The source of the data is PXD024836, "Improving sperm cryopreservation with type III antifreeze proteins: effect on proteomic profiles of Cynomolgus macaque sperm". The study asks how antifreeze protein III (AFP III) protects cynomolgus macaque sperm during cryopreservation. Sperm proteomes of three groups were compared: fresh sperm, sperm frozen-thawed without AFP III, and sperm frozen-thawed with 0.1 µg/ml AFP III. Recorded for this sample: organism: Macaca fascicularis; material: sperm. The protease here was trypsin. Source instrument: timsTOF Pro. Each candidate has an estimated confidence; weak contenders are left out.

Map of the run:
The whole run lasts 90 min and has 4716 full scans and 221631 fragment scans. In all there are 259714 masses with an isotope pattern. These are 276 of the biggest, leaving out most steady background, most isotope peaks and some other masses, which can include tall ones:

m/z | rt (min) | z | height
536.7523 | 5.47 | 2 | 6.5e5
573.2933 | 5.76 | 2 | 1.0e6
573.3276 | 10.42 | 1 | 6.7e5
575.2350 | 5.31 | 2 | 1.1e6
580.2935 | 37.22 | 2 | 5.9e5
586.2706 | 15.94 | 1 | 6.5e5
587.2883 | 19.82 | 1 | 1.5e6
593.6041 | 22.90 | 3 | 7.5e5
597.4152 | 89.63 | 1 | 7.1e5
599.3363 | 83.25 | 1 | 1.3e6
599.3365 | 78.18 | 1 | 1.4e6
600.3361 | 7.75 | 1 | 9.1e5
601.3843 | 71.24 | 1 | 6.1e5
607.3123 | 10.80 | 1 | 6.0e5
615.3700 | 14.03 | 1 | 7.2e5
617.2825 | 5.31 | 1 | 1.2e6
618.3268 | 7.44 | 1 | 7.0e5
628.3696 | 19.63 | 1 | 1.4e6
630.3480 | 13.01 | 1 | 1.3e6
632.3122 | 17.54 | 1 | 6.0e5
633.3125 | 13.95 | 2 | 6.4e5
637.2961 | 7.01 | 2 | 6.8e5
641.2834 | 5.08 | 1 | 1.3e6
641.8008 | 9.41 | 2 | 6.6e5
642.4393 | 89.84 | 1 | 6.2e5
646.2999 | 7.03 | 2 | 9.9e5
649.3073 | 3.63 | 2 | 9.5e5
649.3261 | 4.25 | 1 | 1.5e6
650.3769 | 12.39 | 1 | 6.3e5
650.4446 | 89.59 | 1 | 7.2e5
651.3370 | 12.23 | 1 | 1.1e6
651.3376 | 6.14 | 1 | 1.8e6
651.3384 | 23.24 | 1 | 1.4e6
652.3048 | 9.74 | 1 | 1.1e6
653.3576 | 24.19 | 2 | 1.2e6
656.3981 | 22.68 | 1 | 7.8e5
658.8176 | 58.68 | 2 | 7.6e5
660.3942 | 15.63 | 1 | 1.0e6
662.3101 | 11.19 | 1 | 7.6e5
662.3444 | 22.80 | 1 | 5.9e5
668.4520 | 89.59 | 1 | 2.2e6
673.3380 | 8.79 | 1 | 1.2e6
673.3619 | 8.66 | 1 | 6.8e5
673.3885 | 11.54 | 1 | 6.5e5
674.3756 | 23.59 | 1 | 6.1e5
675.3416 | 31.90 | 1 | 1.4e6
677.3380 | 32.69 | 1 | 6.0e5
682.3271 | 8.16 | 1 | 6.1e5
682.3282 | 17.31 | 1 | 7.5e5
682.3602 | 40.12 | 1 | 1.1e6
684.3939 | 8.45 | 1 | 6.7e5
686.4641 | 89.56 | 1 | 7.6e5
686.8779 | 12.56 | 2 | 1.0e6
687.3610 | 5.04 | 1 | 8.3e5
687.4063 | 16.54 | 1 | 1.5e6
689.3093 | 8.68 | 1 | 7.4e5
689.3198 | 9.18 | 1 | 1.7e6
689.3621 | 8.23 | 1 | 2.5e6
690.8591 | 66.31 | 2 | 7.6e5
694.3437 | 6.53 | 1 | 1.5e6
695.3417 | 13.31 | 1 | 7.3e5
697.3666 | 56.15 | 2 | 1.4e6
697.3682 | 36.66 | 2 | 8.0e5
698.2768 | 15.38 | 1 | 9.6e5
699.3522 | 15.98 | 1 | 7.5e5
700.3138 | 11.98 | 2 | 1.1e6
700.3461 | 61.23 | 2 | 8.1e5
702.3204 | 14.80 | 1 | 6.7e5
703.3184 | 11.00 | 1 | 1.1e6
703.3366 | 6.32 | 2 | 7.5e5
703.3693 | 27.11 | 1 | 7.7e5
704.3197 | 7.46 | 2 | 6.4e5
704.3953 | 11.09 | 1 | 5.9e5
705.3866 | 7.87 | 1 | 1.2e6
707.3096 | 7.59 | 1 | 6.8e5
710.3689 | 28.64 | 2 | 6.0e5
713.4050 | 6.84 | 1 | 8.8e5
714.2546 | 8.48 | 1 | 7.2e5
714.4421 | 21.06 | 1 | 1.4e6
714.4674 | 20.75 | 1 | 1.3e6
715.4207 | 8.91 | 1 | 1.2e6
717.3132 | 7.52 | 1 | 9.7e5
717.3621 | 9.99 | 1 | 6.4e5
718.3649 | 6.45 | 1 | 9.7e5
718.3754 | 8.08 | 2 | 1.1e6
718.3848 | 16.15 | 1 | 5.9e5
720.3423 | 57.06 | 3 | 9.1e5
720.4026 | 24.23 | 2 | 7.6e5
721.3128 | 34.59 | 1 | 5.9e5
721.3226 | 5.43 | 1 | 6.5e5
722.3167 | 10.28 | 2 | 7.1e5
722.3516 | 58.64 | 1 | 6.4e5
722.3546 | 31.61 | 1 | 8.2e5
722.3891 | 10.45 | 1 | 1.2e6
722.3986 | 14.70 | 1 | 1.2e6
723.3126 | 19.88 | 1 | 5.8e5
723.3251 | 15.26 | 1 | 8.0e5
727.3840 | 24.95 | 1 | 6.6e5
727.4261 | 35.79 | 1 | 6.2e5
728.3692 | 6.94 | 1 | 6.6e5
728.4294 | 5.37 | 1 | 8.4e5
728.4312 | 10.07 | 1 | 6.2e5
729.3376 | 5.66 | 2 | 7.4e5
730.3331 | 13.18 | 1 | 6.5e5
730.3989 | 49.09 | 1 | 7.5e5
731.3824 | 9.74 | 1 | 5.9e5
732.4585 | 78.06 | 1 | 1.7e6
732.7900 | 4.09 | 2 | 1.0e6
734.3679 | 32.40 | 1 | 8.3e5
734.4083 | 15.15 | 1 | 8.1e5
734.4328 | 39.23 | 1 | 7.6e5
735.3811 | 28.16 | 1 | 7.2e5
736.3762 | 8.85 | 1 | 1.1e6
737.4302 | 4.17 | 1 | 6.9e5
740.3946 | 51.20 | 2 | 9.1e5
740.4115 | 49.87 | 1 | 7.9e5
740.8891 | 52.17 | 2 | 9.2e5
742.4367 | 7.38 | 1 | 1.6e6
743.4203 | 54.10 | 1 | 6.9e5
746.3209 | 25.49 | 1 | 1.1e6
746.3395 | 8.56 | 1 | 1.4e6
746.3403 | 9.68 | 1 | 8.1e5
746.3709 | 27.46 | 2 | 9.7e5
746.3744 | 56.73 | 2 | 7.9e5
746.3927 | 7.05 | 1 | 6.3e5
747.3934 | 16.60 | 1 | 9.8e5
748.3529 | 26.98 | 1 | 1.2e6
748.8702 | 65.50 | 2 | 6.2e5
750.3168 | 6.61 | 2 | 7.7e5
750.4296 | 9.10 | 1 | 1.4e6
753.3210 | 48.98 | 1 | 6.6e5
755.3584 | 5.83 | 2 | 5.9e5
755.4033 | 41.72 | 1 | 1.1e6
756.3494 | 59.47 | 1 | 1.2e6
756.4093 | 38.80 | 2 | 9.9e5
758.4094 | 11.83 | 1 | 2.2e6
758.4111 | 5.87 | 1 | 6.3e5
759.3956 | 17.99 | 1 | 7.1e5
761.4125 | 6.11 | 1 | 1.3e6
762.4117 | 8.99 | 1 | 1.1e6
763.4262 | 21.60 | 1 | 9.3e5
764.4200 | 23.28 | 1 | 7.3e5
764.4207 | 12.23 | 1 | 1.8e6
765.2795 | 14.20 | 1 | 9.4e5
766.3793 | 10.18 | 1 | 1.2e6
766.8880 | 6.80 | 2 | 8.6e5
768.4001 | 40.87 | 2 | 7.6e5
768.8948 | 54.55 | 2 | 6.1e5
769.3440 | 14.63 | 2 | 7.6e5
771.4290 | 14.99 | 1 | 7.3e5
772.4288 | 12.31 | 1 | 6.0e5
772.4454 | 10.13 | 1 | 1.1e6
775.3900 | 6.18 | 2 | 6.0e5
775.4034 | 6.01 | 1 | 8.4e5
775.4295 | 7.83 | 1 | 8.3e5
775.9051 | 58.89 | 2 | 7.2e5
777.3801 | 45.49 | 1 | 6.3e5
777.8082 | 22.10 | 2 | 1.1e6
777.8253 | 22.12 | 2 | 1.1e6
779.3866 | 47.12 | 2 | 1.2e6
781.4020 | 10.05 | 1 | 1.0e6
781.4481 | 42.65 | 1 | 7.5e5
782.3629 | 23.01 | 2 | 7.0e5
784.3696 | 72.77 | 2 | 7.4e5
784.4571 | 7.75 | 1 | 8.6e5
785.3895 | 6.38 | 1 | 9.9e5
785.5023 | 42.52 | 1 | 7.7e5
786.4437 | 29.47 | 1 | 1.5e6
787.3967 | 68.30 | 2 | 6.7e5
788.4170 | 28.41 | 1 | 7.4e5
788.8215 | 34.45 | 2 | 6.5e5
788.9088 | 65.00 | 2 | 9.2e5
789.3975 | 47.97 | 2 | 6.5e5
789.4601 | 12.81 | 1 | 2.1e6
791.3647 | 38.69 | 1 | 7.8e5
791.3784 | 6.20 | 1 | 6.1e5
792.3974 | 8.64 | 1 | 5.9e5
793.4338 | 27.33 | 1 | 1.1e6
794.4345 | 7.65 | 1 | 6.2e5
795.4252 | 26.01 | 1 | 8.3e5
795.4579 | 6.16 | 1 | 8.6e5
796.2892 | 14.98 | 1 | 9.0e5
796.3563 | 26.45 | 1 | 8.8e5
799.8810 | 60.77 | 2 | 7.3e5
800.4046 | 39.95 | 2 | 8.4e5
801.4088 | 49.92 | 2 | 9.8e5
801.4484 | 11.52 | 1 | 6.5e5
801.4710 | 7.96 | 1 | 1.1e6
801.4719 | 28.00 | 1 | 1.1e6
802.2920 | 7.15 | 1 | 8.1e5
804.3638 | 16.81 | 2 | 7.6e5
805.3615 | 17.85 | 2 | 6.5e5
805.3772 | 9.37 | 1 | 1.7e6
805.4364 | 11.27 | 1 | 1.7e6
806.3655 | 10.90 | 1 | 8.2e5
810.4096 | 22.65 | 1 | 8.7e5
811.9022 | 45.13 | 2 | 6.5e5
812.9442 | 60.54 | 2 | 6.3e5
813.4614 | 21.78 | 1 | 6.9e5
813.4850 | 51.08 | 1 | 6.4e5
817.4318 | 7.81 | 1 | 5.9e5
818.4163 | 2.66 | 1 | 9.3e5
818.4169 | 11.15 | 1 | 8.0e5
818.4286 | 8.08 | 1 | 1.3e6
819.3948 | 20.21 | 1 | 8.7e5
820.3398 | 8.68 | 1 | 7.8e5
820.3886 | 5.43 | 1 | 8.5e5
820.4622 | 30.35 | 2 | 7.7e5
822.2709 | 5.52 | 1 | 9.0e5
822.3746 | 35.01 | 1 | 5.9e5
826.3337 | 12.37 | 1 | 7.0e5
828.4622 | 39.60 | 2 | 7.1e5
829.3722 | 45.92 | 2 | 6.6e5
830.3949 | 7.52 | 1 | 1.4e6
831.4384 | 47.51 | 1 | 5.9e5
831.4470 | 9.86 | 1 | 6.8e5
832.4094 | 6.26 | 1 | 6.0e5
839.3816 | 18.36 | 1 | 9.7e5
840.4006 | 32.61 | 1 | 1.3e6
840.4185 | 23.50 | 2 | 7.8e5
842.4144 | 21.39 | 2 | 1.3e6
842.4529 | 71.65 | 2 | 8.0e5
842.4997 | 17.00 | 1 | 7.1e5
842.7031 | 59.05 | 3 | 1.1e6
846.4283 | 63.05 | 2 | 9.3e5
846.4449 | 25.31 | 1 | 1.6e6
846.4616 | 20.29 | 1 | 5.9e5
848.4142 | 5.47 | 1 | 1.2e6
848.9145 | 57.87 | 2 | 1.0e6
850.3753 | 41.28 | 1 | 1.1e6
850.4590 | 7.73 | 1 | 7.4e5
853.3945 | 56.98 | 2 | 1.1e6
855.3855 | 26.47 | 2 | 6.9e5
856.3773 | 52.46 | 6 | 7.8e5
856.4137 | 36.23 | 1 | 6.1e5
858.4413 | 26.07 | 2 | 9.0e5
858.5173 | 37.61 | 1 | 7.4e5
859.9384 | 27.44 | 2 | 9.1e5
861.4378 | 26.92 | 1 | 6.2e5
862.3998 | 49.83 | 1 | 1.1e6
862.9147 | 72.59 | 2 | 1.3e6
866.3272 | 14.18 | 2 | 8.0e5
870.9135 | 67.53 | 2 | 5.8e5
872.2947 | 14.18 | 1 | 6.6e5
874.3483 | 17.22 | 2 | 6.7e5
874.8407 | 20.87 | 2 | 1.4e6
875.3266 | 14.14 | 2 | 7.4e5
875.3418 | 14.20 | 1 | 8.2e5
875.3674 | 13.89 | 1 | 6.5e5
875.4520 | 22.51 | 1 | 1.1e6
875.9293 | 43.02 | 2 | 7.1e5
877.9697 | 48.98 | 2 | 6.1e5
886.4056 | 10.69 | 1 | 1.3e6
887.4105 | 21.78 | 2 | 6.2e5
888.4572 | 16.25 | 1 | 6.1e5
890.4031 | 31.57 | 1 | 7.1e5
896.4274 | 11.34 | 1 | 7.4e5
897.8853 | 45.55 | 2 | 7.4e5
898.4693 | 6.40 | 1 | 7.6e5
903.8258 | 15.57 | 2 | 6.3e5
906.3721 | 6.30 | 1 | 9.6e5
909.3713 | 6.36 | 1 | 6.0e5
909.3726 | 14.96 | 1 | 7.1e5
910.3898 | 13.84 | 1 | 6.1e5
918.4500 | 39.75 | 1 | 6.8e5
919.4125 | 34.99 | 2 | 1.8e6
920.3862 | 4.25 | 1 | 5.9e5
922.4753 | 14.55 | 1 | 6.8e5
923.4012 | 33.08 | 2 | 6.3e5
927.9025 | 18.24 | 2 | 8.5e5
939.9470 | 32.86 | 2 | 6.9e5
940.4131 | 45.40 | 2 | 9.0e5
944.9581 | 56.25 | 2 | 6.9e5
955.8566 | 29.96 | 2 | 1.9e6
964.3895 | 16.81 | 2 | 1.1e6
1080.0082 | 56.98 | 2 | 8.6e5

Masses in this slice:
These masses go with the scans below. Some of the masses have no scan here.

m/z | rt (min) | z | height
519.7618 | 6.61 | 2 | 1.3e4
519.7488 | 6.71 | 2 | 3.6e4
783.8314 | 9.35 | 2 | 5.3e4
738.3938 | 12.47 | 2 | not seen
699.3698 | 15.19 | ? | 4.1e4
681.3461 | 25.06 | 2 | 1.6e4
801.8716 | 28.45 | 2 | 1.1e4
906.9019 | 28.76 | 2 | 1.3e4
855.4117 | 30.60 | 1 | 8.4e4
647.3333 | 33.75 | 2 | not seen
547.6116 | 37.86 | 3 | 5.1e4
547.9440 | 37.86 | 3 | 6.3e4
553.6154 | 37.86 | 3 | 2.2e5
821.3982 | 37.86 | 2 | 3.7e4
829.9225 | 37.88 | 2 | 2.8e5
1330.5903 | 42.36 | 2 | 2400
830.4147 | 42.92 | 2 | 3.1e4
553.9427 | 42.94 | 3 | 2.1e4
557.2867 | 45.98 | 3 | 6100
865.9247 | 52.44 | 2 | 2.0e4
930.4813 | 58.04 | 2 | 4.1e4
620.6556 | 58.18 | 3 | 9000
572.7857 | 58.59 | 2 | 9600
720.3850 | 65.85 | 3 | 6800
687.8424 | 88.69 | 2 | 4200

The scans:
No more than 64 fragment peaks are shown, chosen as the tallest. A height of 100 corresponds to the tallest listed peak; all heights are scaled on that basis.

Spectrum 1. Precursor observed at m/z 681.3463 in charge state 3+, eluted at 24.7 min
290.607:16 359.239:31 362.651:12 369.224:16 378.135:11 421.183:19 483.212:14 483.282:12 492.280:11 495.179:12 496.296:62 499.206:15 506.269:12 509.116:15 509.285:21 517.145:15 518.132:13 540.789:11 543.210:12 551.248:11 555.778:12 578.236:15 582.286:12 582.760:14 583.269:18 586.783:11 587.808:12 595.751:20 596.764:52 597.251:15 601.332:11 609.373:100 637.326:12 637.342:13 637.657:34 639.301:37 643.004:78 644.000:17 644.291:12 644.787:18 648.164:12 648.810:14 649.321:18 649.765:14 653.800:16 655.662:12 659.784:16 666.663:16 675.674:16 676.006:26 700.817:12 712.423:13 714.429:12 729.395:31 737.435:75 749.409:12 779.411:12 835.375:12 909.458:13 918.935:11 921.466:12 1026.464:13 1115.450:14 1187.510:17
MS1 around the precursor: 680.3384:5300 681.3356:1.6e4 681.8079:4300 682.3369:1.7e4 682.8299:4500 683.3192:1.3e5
Putative peptide: N(deam)PDKEHLENNLQIHLAR - 80%
Assigned peaks: 359.239 (y_3), 369.224 (y_6(2+)), 496.296 (y_4), 596.764 (b_10(2+)), 609.373 (y_5), 643.004 (y_16(3+)), 644.291 (b_11-18(2+)), 644.787 (b_11-17(2+)), 675.674 (precursor-17(3+)), 676.006 (precursor-17(3+) 13C), 729.395 (y_12(2+)), 737.435 (y_6), 835.375 (b_7)

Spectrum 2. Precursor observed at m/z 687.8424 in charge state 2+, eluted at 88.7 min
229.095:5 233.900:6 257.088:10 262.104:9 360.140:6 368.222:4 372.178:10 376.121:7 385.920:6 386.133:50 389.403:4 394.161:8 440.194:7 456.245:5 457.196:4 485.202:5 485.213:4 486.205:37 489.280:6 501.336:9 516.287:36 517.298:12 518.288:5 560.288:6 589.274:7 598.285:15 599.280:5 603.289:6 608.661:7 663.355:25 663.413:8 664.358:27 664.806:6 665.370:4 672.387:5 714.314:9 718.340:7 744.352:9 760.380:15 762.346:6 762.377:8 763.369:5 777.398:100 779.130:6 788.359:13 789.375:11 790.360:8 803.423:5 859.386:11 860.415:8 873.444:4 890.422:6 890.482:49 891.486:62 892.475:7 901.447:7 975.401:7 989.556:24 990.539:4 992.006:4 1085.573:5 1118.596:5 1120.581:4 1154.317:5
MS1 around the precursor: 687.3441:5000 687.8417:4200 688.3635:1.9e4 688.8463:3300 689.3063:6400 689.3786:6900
Putative peptide: C(pyrocam)LEVLNFMLPR - 75%
Assigned peaks: 229.095 (a_2), 257.088 (b_2), 368.222 (y_3-17), 386.133 (b_3), 485.202 (b_4), 516.287 (y_4), 598.285 (b_5), 663.355 (y_5), 760.380 (y_6-17), 777.398 (y_6), 859.386 (b_7), 873.444 (y_7-17), 890.482 (y_7), 989.556 (y_8), 1118.596 (y_9)

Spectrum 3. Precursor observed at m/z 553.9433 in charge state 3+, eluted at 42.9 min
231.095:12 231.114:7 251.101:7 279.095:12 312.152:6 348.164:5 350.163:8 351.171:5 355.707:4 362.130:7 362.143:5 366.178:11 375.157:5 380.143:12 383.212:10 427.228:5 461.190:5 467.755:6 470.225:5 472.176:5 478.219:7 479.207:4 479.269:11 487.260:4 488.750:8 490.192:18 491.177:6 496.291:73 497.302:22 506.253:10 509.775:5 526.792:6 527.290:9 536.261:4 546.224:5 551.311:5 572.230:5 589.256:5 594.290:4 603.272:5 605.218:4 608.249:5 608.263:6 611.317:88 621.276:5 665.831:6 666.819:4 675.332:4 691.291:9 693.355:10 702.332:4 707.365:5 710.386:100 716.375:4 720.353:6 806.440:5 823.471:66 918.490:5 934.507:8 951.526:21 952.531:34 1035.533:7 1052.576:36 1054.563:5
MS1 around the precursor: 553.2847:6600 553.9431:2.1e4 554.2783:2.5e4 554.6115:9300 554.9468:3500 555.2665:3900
Putative peptide: TEVN(deam)YTQLVDLHAR - 95%
Assigned peaks: 231.095 (b_2), 251.101 (internal-N(deam)Y-28), 279.095 (internal-N(deam)Y), 312.152 (b_3-18), 362.130 (internal-N(deam)YT-18), 366.178 (y_3-17), 380.143 (internal-N(deam)YT), 383.212 (y_3), 467.755 (y_8-17(2+)), 479.207 (internal-VN(deam)YT), 479.269 (y_4-17), 496.291 (y_4), 506.253 (internal-YTQL), 526.792 (y_9(2+)), 594.290 (y_5-17), 608.249 (b_5), 611.317 (y_5), 665.831 (y_11(2+)), 691.291 (b_6-18), 693.355 (y_6-17), 710.386 (y_6), 806.440 (y_7-17), 823.471 (y_7), 934.507 (y_8-17), 951.526 (y_8), 1035.533 (y_9-17), 1052.576 (y_9)

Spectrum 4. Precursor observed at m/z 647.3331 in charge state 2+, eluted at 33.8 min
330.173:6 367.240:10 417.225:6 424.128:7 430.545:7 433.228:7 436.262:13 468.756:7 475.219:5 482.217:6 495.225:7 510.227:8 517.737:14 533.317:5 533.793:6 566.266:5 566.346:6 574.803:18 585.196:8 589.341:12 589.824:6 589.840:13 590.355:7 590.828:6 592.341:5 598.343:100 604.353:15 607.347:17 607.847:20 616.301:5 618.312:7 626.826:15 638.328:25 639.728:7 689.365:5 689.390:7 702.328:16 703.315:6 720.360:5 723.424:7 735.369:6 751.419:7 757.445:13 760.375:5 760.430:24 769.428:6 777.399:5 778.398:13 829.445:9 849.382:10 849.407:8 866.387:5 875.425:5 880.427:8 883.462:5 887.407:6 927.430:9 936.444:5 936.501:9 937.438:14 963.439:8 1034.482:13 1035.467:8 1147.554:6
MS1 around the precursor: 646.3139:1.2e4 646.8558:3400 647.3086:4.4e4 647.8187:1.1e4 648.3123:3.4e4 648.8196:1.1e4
Putative peptide: RPLS(ph)PAFNALK - 99%
Assigned peaks: 367.240 (b_3), 433.228 (b_8-98(2+)), 436.262 (b_4-98), 468.756 (b_9-98(2+)), 482.217 (b_8(2+)), 517.737 (b_9(2+)), 533.317 (b_5-98), 592.341 (y_5), 598.343 (precursor-98(2+)), 604.353 (b_6-98), 638.328 (precursor-18(2+)), 702.328 (b_6), 751.419 (b_7-98), 760.430 (y_7), 829.445 (y_8-98), 849.407 (b_7), 927.430 (y_8), 936.501 (b_9-98), 963.439 (b_8), 1034.482 (b_9), 1147.554 (b_10)

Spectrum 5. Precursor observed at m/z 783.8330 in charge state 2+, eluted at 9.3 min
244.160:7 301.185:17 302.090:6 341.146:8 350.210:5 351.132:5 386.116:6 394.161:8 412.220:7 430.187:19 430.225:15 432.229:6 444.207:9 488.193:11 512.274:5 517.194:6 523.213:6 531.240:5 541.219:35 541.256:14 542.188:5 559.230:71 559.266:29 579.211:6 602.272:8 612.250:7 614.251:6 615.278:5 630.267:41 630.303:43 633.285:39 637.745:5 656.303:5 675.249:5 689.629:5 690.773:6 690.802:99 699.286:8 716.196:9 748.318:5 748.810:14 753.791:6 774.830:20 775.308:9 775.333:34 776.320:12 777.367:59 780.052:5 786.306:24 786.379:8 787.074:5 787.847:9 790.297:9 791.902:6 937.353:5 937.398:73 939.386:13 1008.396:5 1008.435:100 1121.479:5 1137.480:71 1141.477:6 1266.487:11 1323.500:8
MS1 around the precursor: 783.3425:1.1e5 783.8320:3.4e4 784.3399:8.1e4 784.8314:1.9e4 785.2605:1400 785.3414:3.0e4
Putative peptide: ADDKEAC(cam)FAEEGPK - 99%
Assigned peaks: 244.160 (y_2), 301.185 (y_3), 302.090 (b_3), 412.220 (y_4-18), 430.187 (b_4), 430.225 (y_4), 444.207 (internal-DKEA), 488.193 (internal-DDKE), 541.219 (b_5-18), 541.256 (y_5-18), 559.230 (b_5), 559.266 (y_5), 602.272 (a_6), 612.250 (b_6-18), 630.267 (b_6), 630.303 (y_6), 633.285 (y_11(2+)), 690.802 (y_12(2+)), 748.318 (y_13(2+)), 774.830 (precursor-18(2+)), 775.333 (precursor-18(2+) 13C), 777.367 (y_7), 790.297 (b_7), 937.353 (b_8), 937.398 (y_8), 1008.396 (b_9), 1008.435 (y_9), 1137.480 (y_10), 1266.487 (b_11), 1323.500 (b_12)

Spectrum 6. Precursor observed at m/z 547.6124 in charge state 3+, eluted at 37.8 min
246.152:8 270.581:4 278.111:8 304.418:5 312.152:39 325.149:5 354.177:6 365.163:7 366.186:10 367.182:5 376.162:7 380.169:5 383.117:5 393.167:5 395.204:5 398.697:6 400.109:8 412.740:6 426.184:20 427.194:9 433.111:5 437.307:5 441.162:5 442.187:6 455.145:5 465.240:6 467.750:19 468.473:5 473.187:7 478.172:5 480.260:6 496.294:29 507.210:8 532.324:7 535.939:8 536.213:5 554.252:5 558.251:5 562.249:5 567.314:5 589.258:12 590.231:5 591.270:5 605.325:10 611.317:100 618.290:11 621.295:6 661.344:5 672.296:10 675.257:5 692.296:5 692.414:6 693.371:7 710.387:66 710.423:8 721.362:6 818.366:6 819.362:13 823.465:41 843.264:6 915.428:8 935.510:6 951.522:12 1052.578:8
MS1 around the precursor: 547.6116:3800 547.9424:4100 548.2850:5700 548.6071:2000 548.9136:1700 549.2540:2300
Compared with scan 3, the neutral mass is about 18.99 Da lighter. Recurring here: that scan's y_4, y_5, y_6, y_7, y_8 and y_9. Moved by the same mass: that scan's b_5 to 589.258.
Putative peptide: T(-h2o)EVNYTQLVDLHAR - 50%; or TE(-h2o)VNYTQLVDLHAR - 30%; or TEVNYT(-h2o)QLVDLHAR - 5%
The site of the modification is ambiguous.
Assigned peaks for the leading candidate: 246.152 (y_2), 278.111 (internal-NY), 312.152 (b_3), 366.186 (y_3-17), 465.240 (internal-VDLH), 467.750 (y_8-17(2+)), 496.294 (y_4), 589.258 (b_5), 611.317 (y_5), 672.296 (b_6-18), 693.371 (y_6-17), 710.387 (y_6), 818.366 (b_7), 823.465 (y_7), 951.522 (y_8), 1052.578 (y_9)

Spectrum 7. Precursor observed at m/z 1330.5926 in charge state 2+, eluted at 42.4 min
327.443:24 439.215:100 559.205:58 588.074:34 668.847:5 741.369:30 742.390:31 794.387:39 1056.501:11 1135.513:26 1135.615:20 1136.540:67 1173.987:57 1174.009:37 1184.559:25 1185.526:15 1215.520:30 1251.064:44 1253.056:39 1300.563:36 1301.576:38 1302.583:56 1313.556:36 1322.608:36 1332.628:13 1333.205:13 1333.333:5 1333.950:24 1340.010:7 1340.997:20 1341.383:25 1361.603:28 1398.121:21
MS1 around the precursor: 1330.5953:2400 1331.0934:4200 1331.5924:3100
Putative peptide: ALEPTTQWQEDPEPEDQNLYEK - 90%
Assigned peaks: 439.215 (y_3), 559.205 (internal-WQED), 741.369 (b_7), 794.387 (y_6), 1135.513 (y_9), 1174.009 (y_19(2+)), 1184.559 (b_10), 1361.603 (y_11)

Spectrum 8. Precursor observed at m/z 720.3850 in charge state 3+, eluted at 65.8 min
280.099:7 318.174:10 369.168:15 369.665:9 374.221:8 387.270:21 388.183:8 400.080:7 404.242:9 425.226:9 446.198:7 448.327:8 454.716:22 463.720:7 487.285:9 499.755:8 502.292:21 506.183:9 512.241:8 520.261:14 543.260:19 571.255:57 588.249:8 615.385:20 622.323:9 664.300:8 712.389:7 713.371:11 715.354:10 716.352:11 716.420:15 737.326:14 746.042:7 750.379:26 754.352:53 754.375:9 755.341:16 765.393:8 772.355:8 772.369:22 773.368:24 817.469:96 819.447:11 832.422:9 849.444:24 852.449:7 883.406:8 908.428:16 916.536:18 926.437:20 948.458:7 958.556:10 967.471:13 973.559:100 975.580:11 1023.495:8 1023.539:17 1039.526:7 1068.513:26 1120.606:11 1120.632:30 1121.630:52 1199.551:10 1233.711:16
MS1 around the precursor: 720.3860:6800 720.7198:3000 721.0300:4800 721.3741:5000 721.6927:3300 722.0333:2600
Putative peptide: HGVYNPSK(carb)IFGVTTLDIVR - 90%
Assigned peaks: 369.168 (b_7-18(2+)), 369.665 (b_7-17(2+)), 387.270 (y_3), 454.716 (b_8-18(2+)), 463.720 (b_8(2+)), 487.285 (y_9(2+)), 502.292 (y_4), 520.261 (b_9(2+)), 543.260 (a_5), 571.255 (b_5), 615.385 (y_5), 622.323 (b_11(2+)), 713.371 (b_13-18(2+)), 716.420 (y_6), 737.326 (b_7-18), 755.341 (b_7), 817.469 (y_7), 908.428 (b_8-18), 916.536 (y_8), 926.437 (b_8), 973.559 (y_9), 1039.526 (b_9), 1120.632 (y_10), 1233.711 (y_11)

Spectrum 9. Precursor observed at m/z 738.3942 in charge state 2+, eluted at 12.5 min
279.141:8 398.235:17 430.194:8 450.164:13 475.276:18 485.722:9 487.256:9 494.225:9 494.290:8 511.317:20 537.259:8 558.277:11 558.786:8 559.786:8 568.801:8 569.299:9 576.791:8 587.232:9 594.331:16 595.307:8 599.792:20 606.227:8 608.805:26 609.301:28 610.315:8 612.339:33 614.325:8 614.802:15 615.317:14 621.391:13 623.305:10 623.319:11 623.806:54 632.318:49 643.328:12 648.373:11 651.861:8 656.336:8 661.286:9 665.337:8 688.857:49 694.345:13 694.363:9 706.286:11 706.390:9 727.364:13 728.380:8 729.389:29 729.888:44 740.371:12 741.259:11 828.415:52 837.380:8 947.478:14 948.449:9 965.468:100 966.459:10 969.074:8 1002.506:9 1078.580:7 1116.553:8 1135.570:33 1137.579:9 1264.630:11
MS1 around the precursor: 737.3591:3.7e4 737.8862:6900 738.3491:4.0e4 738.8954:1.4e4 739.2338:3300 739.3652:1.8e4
Putative peptide: VIQGIHTDHNTLK - 99%
Assigned peaks: 398.235 (b_4), 475.276 (y_4), 494.290 (b_5-17), 511.317 (b_5), 558.277 (b_10(2+)), 594.331 (y_5-18), 595.307 (y_5-17), 599.792 (b_11-18(2+)), 608.805 (b_11(2+)), 612.339 (y_5), 623.319 (y_11-18(2+)), 623.806 (y_11-17(2+)), 632.318 (y_11(2+)), 648.373 (b_6), 656.336 (b_12-18(2+)), 665.337 (b_12(2+)), 688.857 (y_12(2+)), 727.364 (y_6), 729.389 (precursor-18(2+)), 729.888 (precursor-17(2+)), 828.415 (y_7), 948.449 (y_8-17), 965.468 (y_8), 1135.570 (y_10)

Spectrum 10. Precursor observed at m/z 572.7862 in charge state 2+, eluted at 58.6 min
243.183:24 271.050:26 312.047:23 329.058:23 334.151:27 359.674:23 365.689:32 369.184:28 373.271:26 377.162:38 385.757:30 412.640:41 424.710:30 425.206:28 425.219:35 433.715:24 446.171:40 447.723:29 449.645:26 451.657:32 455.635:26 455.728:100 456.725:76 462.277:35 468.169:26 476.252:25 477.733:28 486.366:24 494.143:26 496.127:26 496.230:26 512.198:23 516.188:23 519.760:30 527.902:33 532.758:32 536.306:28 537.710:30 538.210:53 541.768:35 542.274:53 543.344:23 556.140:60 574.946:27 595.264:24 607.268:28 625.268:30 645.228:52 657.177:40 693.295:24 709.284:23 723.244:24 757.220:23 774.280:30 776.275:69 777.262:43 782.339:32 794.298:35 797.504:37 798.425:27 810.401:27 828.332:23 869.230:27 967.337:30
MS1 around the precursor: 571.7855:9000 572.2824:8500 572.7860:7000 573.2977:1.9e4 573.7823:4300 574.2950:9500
Putative peptide: not identified

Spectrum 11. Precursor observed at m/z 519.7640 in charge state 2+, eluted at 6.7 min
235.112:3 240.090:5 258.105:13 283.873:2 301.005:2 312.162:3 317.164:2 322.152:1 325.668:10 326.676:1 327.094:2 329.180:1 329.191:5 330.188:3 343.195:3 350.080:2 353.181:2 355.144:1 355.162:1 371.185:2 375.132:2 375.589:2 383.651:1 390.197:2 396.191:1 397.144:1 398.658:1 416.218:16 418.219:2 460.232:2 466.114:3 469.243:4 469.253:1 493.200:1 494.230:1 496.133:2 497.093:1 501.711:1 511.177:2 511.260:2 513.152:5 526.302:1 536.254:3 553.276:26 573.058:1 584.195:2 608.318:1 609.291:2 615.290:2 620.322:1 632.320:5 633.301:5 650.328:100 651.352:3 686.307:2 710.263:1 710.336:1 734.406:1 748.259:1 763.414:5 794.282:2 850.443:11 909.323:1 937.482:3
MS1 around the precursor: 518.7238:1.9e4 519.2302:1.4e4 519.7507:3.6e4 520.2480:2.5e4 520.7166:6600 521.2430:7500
Putative peptide: TSSLPHSPGR - 99%
Assigned peaks: 258.105 (b_3-18), 312.162 (b_6(2+)), 325.668 (y_6(2+)), 329.191 (y_3), 371.185 (b_4-18), 416.218 (y_4), 460.232 (y_9-18(2+)), 469.243 (y_9(2+)), 511.260 (precursor-17(2+)), 536.254 (y_5-17), 553.276 (y_5), 632.320 (y_6-18), 633.301 (y_6-17), 650.328 (y_6), 710.336 (b_7), 763.414 (y_7), 850.443 (y_8), 937.482 (y_9)

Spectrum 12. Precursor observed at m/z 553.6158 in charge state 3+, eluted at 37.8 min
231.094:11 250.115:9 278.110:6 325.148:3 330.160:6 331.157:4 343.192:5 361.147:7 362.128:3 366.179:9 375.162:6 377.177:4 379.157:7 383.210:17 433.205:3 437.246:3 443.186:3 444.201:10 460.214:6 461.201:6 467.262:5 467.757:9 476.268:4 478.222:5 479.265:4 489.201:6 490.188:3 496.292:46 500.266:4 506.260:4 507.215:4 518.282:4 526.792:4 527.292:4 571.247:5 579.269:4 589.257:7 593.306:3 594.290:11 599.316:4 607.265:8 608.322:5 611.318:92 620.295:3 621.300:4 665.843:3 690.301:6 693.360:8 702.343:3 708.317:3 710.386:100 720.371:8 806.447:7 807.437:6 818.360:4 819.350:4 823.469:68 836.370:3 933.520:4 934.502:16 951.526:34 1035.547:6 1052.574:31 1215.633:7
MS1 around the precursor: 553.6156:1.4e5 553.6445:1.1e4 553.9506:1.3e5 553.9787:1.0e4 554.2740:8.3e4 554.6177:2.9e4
Compared with scan 3, this peptide measures about 0.98 Da lighter. Shared peaks include that scan's y_3, y_4, y_5, y_6, y_7, y_8, y_9 and y_9(2+). Shifted by that mass: scan 3's b_5 to 607.265.
Putative peptide: TEVNYTQLVDLHAR - 99%
Assigned peaks: 231.094 (b_2), 250.115 (internal-NY-28), 278.110 (internal-NY), 330.160 (b_3), 343.192 (internal-TQL), 361.147 (internal-NYT-18), 377.177 (internal-VNY), 379.157 (internal-NYT), 383.210 (y_3), 444.201 (b_4), 467.262 (y_8-18(2+)), 467.757 (y_8-17(2+)), 476.268 (y_8(2+)), 478.222 (internal-VNYT), 479.265 (y_4-17), 496.292 (y_4), 507.215 (internal-NYTQ), 518.282 (y_9-17(2+)), 526.792 (y_9(2+)), 527.292 (y_9(2+) 13C), 579.269 (a_5), 589.257 (b_5-18), 593.306 (y_5-18), 594.290 (y_5-17), 599.316 (y_10-18(2+)), 607.265 (b_5), 608.322 (y_10(2+)), 611.318 (y_5), 690.301 (b_6-18), 693.360 (y_6-17), 708.317 (b_6), 710.386 (y_6), 806.447 (y_7-17), 818.360 (b_7-18), 823.469 (y_7), 836.370 (b_7), 933.520 (y_8-18), 934.502 (y_8-17), 951.526 (y_8), 1035.547 (y_9-17), 1052.574 (y_9), 1215.633 (y_10)

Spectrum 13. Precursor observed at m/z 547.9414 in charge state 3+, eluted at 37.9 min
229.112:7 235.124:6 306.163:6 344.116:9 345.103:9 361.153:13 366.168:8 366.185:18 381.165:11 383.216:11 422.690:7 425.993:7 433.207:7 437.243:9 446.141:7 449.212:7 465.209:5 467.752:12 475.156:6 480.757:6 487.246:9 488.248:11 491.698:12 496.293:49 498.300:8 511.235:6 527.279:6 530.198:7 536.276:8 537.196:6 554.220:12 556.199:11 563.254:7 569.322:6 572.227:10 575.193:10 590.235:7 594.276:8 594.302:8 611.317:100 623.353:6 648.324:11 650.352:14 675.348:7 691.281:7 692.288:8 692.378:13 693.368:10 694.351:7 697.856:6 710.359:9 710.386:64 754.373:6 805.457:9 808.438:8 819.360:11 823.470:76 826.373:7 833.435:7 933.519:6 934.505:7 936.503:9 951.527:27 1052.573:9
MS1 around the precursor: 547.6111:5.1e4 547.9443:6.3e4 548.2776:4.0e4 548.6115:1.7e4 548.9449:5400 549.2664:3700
Against scan 12, the neutral mass is about 17.02 Da lighter. Recurring here: that scan's y_3, y_4, y_5, y_6, y_7, y_8 and y_9. Shifted by that mass: scan 12's b_5 to 590.235, b_6 to 691.281.
Putative peptide: TEVN(-nh3)YTQLVDLHAR - 70%
Assigned peaks: 306.163 (y_5(2+)), 366.185 (y_3-17), 383.216 (y_3), 467.752 (y_8-17(2+)), 496.293 (y_4), 572.227 (b_5-18), 590.235 (b_5), 611.317 (y_5), 691.281 (b_6), 692.378 (y_6-18), 693.368 (y_6-17), 697.856 (y_12-17(2+)), 710.386 (y_6), 805.457 (y_7-18), 823.470 (y_7), 933.519 (y_8-18), 934.505 (y_8-17), 951.527 (y_8), 1052.573 (y_9)

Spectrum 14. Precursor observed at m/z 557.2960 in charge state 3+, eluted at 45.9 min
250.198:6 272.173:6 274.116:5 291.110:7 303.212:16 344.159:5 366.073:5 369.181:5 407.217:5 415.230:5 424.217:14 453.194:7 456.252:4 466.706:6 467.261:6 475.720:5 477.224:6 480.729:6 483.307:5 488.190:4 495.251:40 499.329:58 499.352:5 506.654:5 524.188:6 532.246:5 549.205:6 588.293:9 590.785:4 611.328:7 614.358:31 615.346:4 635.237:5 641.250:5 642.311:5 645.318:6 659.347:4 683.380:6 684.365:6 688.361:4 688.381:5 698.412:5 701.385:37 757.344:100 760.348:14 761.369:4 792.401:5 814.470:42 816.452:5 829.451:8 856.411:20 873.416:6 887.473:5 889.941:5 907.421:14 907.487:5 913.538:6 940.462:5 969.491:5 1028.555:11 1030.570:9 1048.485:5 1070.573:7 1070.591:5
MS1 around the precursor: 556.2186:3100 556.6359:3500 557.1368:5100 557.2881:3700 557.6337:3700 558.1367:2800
Putative peptide: QIAE(-h2o)AFDVLSDPVKR - 35%; or QIAEAFD(-h2o)VLSDPVKR - 35%
The site of the modification is ambiguous.
Assigned peaks for the leading candidate: 303.212 (y_2), 424.217 (b_4), 495.251 (b_5), 499.329 (y_4), 614.358 (y_5), 642.311 (b_6), 683.380 (y_6-18), 684.365 (y_6-17), 701.385 (y_6), 757.344 (b_7), 814.470 (y_7), 856.411 (b_8), 913.538 (y_8), 969.491 (b_9), 1028.555 (y_9)

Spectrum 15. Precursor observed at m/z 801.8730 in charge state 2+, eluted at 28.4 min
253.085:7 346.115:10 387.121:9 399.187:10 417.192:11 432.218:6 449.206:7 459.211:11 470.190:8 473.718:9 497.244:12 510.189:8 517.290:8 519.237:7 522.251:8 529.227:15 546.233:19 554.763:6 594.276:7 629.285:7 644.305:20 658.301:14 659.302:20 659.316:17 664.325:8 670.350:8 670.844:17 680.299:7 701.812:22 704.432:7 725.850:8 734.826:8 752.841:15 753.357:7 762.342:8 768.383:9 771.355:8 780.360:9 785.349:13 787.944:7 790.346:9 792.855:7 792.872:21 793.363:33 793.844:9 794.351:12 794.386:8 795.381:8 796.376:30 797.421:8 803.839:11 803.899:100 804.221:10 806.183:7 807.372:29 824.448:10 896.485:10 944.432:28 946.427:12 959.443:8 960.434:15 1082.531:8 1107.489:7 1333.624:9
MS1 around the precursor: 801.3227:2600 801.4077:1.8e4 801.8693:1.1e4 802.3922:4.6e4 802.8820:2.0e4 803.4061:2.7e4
Putative peptide: VTSEELHYFVQNH - 99%
Assigned peaks: 253.085 (y_2-17), 399.187 (b_4-18), 417.192 (b_4), 497.244 (y_4), 546.233 (b_5), 594.276 (b_10-18(2+)), 644.305 (y_5), 658.301 (y_10(2+)), 659.316 (b_6), 701.812 (y_11(2+)), 768.383 (a_7), 790.346 (y_6-17), 792.872 (precursor-18(2+)), 793.363 (precursor-17(2+)), 796.376 (b_7), 807.372 (y_6), 944.432 (y_7), 959.443 (b_8), 1333.624 (b_11)

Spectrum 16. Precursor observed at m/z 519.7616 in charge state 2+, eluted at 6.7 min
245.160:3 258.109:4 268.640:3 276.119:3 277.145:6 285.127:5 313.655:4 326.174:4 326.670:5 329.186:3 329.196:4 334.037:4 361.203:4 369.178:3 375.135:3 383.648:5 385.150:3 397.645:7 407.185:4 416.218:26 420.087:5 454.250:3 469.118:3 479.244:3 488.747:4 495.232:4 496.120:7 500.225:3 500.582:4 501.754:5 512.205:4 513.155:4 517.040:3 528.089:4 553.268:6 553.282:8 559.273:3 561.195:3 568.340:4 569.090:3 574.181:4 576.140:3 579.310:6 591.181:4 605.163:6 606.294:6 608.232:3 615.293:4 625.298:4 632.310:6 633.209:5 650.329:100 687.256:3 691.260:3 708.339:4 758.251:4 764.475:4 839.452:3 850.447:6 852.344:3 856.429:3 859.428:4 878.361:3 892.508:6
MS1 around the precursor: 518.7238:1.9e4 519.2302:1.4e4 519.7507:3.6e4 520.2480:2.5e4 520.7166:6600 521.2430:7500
The same precursor as scan 11 and at about the same time. Recurring here: that scan's y_3, y_4, y_5, y_6 and y_8.
Putative peptide: TSSLPHSPGR - 98%
Assigned peaks: 258.109 (b_3-18), 276.119 (b_3), 277.145 (y_5(2+)), 329.196 (y_3), 416.218 (y_4), 553.282 (y_5), 650.329 (y_6), 850.447 (y_8)

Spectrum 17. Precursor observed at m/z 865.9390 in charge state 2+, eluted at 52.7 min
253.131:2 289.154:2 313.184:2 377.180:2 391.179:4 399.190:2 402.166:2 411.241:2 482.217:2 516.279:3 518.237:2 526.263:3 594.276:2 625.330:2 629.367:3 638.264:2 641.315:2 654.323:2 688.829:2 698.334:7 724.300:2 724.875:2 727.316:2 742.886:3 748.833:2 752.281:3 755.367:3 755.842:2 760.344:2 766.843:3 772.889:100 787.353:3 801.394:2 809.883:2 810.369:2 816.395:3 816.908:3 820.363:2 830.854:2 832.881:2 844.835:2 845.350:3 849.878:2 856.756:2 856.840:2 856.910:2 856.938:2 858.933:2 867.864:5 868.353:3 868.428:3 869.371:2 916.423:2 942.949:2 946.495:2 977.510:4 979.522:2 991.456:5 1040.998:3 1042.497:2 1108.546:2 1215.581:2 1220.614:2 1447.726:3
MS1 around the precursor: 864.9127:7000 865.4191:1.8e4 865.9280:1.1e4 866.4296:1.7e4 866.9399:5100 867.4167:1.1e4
Putative peptide: VSPPMLESNFIQVNR - 75%
Assigned peaks: 289.154 (y_2), 516.279 (y_4), 625.330 (b_6), 629.367 (y_5), 772.889 (y_13(2+)), 816.395 (y_14(2+)), 856.938 (precursor-18(2+)), 977.510 (y_8), 1215.581 (b_11), 1447.726 (y_12)

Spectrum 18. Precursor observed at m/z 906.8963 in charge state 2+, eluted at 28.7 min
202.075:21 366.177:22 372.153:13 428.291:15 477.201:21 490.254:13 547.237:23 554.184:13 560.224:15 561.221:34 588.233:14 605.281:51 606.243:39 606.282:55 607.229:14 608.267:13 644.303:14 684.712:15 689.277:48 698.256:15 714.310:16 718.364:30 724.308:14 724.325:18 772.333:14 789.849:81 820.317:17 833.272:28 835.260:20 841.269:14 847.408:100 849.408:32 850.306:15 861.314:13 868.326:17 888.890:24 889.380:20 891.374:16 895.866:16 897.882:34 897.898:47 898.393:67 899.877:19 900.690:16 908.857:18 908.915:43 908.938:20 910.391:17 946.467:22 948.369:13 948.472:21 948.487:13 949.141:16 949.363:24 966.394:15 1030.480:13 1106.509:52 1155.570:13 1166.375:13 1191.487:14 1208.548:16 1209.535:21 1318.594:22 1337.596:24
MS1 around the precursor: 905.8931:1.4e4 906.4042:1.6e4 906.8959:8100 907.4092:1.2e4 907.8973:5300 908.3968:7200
Putative peptide: FSNQETC(cam)VEIDESVR - 99%
Assigned peaks: 477.201 (b_4), 490.254 (y_4), 588.233 (b_5-18), 605.281 (y_5), 606.243 (b_5), 689.277 (b_6-18), 718.364 (y_6), 724.325 (y_12-17(2+)), 789.849 (y_13(2+)), 847.408 (y_7), 850.306 (b_7-17), 897.898 (precursor-18(2+)), 898.393 (precursor-17(2+)), 946.467 (y_8), 948.369 (b_8-18), 949.363 (b_8-17), 966.394 (b_8), 1106.509 (y_9), 1191.487 (b_10-17), 1318.594 (y_11-18)

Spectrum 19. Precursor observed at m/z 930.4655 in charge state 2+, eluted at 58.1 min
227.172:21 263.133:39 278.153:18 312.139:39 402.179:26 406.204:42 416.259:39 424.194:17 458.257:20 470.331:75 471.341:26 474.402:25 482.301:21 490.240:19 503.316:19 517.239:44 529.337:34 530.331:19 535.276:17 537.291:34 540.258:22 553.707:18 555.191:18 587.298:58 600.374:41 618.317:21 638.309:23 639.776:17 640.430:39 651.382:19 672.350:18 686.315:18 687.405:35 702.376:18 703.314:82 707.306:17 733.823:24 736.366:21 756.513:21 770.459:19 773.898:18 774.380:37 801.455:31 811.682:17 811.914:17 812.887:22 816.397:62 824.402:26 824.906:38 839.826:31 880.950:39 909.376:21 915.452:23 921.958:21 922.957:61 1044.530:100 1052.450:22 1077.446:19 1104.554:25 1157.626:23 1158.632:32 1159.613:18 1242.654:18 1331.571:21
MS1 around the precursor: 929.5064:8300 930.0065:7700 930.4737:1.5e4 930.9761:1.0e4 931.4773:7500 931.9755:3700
Putative peptide: MGSLQWIDQNSALLQR - 99%
Assigned peaks: 416.259 (y_3), 517.239 (b_5), 529.337 (y_4), 600.374 (y_5), 672.350 (y_11(2+)), 687.405 (y_6), 703.314 (b_6), 736.366 (y_12(2+)), 801.455 (y_7), 816.397 (b_7), 921.958 (precursor-17(2+)), 1044.530 (y_9), 1157.626 (y_10), 1158.632 (y_10 13C), 1331.571 (b_12)

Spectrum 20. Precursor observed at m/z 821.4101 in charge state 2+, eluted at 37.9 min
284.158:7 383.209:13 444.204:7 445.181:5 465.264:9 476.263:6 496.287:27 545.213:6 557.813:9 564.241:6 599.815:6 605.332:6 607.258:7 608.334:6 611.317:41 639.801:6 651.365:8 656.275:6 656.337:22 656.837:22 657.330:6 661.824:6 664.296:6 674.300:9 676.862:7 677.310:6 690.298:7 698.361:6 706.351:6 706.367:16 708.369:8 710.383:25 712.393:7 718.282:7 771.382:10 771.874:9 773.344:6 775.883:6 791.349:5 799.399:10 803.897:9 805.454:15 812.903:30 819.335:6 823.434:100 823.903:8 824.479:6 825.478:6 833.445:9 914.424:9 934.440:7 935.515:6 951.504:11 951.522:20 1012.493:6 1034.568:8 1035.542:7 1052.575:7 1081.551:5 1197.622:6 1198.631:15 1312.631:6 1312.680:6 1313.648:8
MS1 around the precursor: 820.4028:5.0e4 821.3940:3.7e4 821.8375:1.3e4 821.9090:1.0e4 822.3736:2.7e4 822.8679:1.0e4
Putative peptide: no confident match

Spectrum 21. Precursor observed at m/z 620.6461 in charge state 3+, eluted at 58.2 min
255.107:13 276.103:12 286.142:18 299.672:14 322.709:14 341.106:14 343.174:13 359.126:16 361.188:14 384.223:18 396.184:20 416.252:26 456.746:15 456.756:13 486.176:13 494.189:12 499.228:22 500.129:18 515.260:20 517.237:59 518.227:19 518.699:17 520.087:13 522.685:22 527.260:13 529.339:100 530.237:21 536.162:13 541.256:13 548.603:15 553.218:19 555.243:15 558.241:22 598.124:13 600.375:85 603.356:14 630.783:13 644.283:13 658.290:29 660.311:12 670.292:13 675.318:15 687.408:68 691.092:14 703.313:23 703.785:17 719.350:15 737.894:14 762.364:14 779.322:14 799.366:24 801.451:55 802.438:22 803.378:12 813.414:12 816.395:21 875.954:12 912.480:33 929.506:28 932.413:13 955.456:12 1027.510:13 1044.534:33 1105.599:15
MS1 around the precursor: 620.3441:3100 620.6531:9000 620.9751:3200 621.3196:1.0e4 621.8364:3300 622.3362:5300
The same neutral mass as scan 19, in a different charge state and at about the same time. Shared peaks include scan 19's b_6, b_7, y_3, y_4, y_5, y_6, y_7 and y_9.
Putative peptide: MGSLQWIDQNSALLQR - 99%
Assigned peaks: 276.103 (b_3), 286.142 (y_2-17), 416.252 (y_3), 456.746 (y_8-17(2+)), 499.228 (b_5-18), 517.237 (b_5), 529.339 (y_4), 600.375 (y_5), 675.318 (a_6), 687.408 (y_6), 703.313 (b_6), 799.366 (b_7-17), 801.451 (y_7), 816.395 (b_7), 912.480 (y_8-17), 929.506 (y_8), 1027.510 (y_9-17), 1044.534 (y_9)

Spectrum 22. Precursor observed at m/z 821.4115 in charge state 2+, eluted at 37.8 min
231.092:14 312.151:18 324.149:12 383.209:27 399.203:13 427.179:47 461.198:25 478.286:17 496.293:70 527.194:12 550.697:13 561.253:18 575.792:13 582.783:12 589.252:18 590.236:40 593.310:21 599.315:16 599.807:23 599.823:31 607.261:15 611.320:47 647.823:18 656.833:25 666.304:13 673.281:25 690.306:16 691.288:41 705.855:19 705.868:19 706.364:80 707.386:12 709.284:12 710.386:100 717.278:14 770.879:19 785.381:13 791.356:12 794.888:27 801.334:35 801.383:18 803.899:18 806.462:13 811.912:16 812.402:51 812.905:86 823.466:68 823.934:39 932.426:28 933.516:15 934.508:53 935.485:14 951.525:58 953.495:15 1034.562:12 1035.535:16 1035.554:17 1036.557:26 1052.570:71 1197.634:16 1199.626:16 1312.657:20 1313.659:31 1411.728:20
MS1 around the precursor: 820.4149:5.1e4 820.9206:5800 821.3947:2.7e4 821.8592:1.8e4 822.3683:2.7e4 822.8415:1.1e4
Relative to scan 12, this peptide measures about 17.02 Da lighter. The peaks in common include scan 12's b_2, y_3, y_4, y_5, y_6, y_7, y_8 and y_9. Moved by the same mass: scan 12's b_4 to 427.179, b_5 to 590.236, b_6 to 691.288.
Putative peptide: TEVN(-nh3)YTQLVDLHAR - 70%
Assigned peaks: 231.092 (b_2), 312.151 (b_3-18), 383.209 (y_3), 427.179 (b_4), 461.198 (internal-VN(-nh3)YT), 478.286 (y_4-18), 496.293 (y_4), 590.236 (b_5), 593.310 (y_5-18), 599.315 (y_10-18(2+)), 599.807 (y_10-17(2+)), 611.320 (y_5), 647.823 (y_11-18(2+)), 656.833 (y_11(2+)), 673.281 (b_6-18), 691.288 (b_6), 706.364 (y_12(2+)), 710.386 (y_6), 770.879 (y_13(2+)), 801.334 (b_7-18), 812.402 (precursor-18(2+)), 812.905 (precursor-17(2+)), 823.466 (y_7), 932.426 (b_8), 933.516 (y_8-18), 934.508 (y_8-17), 951.525 (y_8), 1034.562 (y_9-18), 1035.554 (y_9-17), 1052.570 (y_9), 1197.634 (y_10-18), 1312.657 (y_11), 1313.659 (y_11 13C), 1411.728 (y_12)

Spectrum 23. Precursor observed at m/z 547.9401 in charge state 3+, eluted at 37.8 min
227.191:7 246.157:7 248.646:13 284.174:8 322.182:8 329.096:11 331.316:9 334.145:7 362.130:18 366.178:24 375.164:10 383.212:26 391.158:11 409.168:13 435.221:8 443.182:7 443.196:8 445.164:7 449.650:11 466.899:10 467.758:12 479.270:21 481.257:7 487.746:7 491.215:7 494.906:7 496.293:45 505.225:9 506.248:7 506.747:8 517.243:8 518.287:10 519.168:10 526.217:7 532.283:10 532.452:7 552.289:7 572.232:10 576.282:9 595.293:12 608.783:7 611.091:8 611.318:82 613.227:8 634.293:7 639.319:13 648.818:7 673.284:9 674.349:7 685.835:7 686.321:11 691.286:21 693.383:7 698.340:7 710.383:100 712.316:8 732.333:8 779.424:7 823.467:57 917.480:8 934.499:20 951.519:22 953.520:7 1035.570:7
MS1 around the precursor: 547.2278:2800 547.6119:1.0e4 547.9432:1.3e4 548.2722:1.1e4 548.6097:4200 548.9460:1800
Relative to scan 12, this peptide measures about 17.03 Da lighter. Recurring here: that scan's y_3, y_4, y_5, y_6, y_7 and y_8. Moved by the same mass: scan 12's b_6 to 691.286.
Putative peptide: TEVN(-nh3)YTQLVDLHAR - 60%; or TEVNYTQ(-nh3)LVDLHAR - 10%
The site of the modification is ambiguous.
Assigned peaks for the leading candidate: 246.157 (y_2), 248.646 (y_4(2+)), 322.182 (internal-LHA), 362.130 (internal-N(-nh3)YT), 366.178 (y_3-17), 383.212 (y_3), 409.168 (b_4-18), 467.758 (y_8-17(2+)), 479.270 (y_4-17), 496.293 (y_4), 572.232 (b_5-18), 611.318 (y_5), 673.284 (b_6-18), 691.286 (b_6), 710.383 (y_6), 823.467 (y_7), 934.499 (y_8-17), 951.519 (y_8)

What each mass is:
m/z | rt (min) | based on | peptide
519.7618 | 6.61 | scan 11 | TSSLPHSPGR
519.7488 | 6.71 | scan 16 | TSSLPHSPGR
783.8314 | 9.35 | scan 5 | ADDKEAC(cam)FAEEGPK
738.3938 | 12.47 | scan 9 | VIQGIHTDHNTLK
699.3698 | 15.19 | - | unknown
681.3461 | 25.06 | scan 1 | N(deam)PDKEHLENNLQIHLAR (uncertain)
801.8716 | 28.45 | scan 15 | VTSEELHYFVQNH
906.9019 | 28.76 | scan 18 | FSNQETC(cam)VEIDESVR
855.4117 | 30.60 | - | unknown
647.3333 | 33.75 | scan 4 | RPLS(ph)PAFNALK
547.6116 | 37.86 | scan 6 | T(-h2o)EVNYTQLVDLHAR (site uncertain)
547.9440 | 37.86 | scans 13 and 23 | TEVN(-nh3)YTQLVDLHAR (uncertain)
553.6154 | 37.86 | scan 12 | TEVNYTQLVDLHAR
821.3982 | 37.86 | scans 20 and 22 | TEVN(-nh3)YTQLVDLHAR (uncertain)
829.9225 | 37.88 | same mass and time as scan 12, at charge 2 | TEVNYTQLVDLHAR
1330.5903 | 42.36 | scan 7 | ALEPTTQWQEDPEPEDQNLYEK
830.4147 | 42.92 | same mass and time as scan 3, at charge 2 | TEVN(deam)YTQLVDLHAR
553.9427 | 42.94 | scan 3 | TEVN(deam)YTQLVDLHAR
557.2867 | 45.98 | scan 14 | QIAE(-h2o)AFDVLSDPVKR (only a guess)
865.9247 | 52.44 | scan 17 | VSPPMLESNFIQVNR (uncertain)
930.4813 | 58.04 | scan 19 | MGSLQWIDQNSALLQR
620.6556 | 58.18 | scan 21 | MGSLQWIDQNSALLQR
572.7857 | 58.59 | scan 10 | unknown
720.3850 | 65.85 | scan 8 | HGVYNPSK(carb)IFGVTTLDIVR
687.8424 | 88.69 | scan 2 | C(pyrocam)LEVLNFMLPR (uncertain)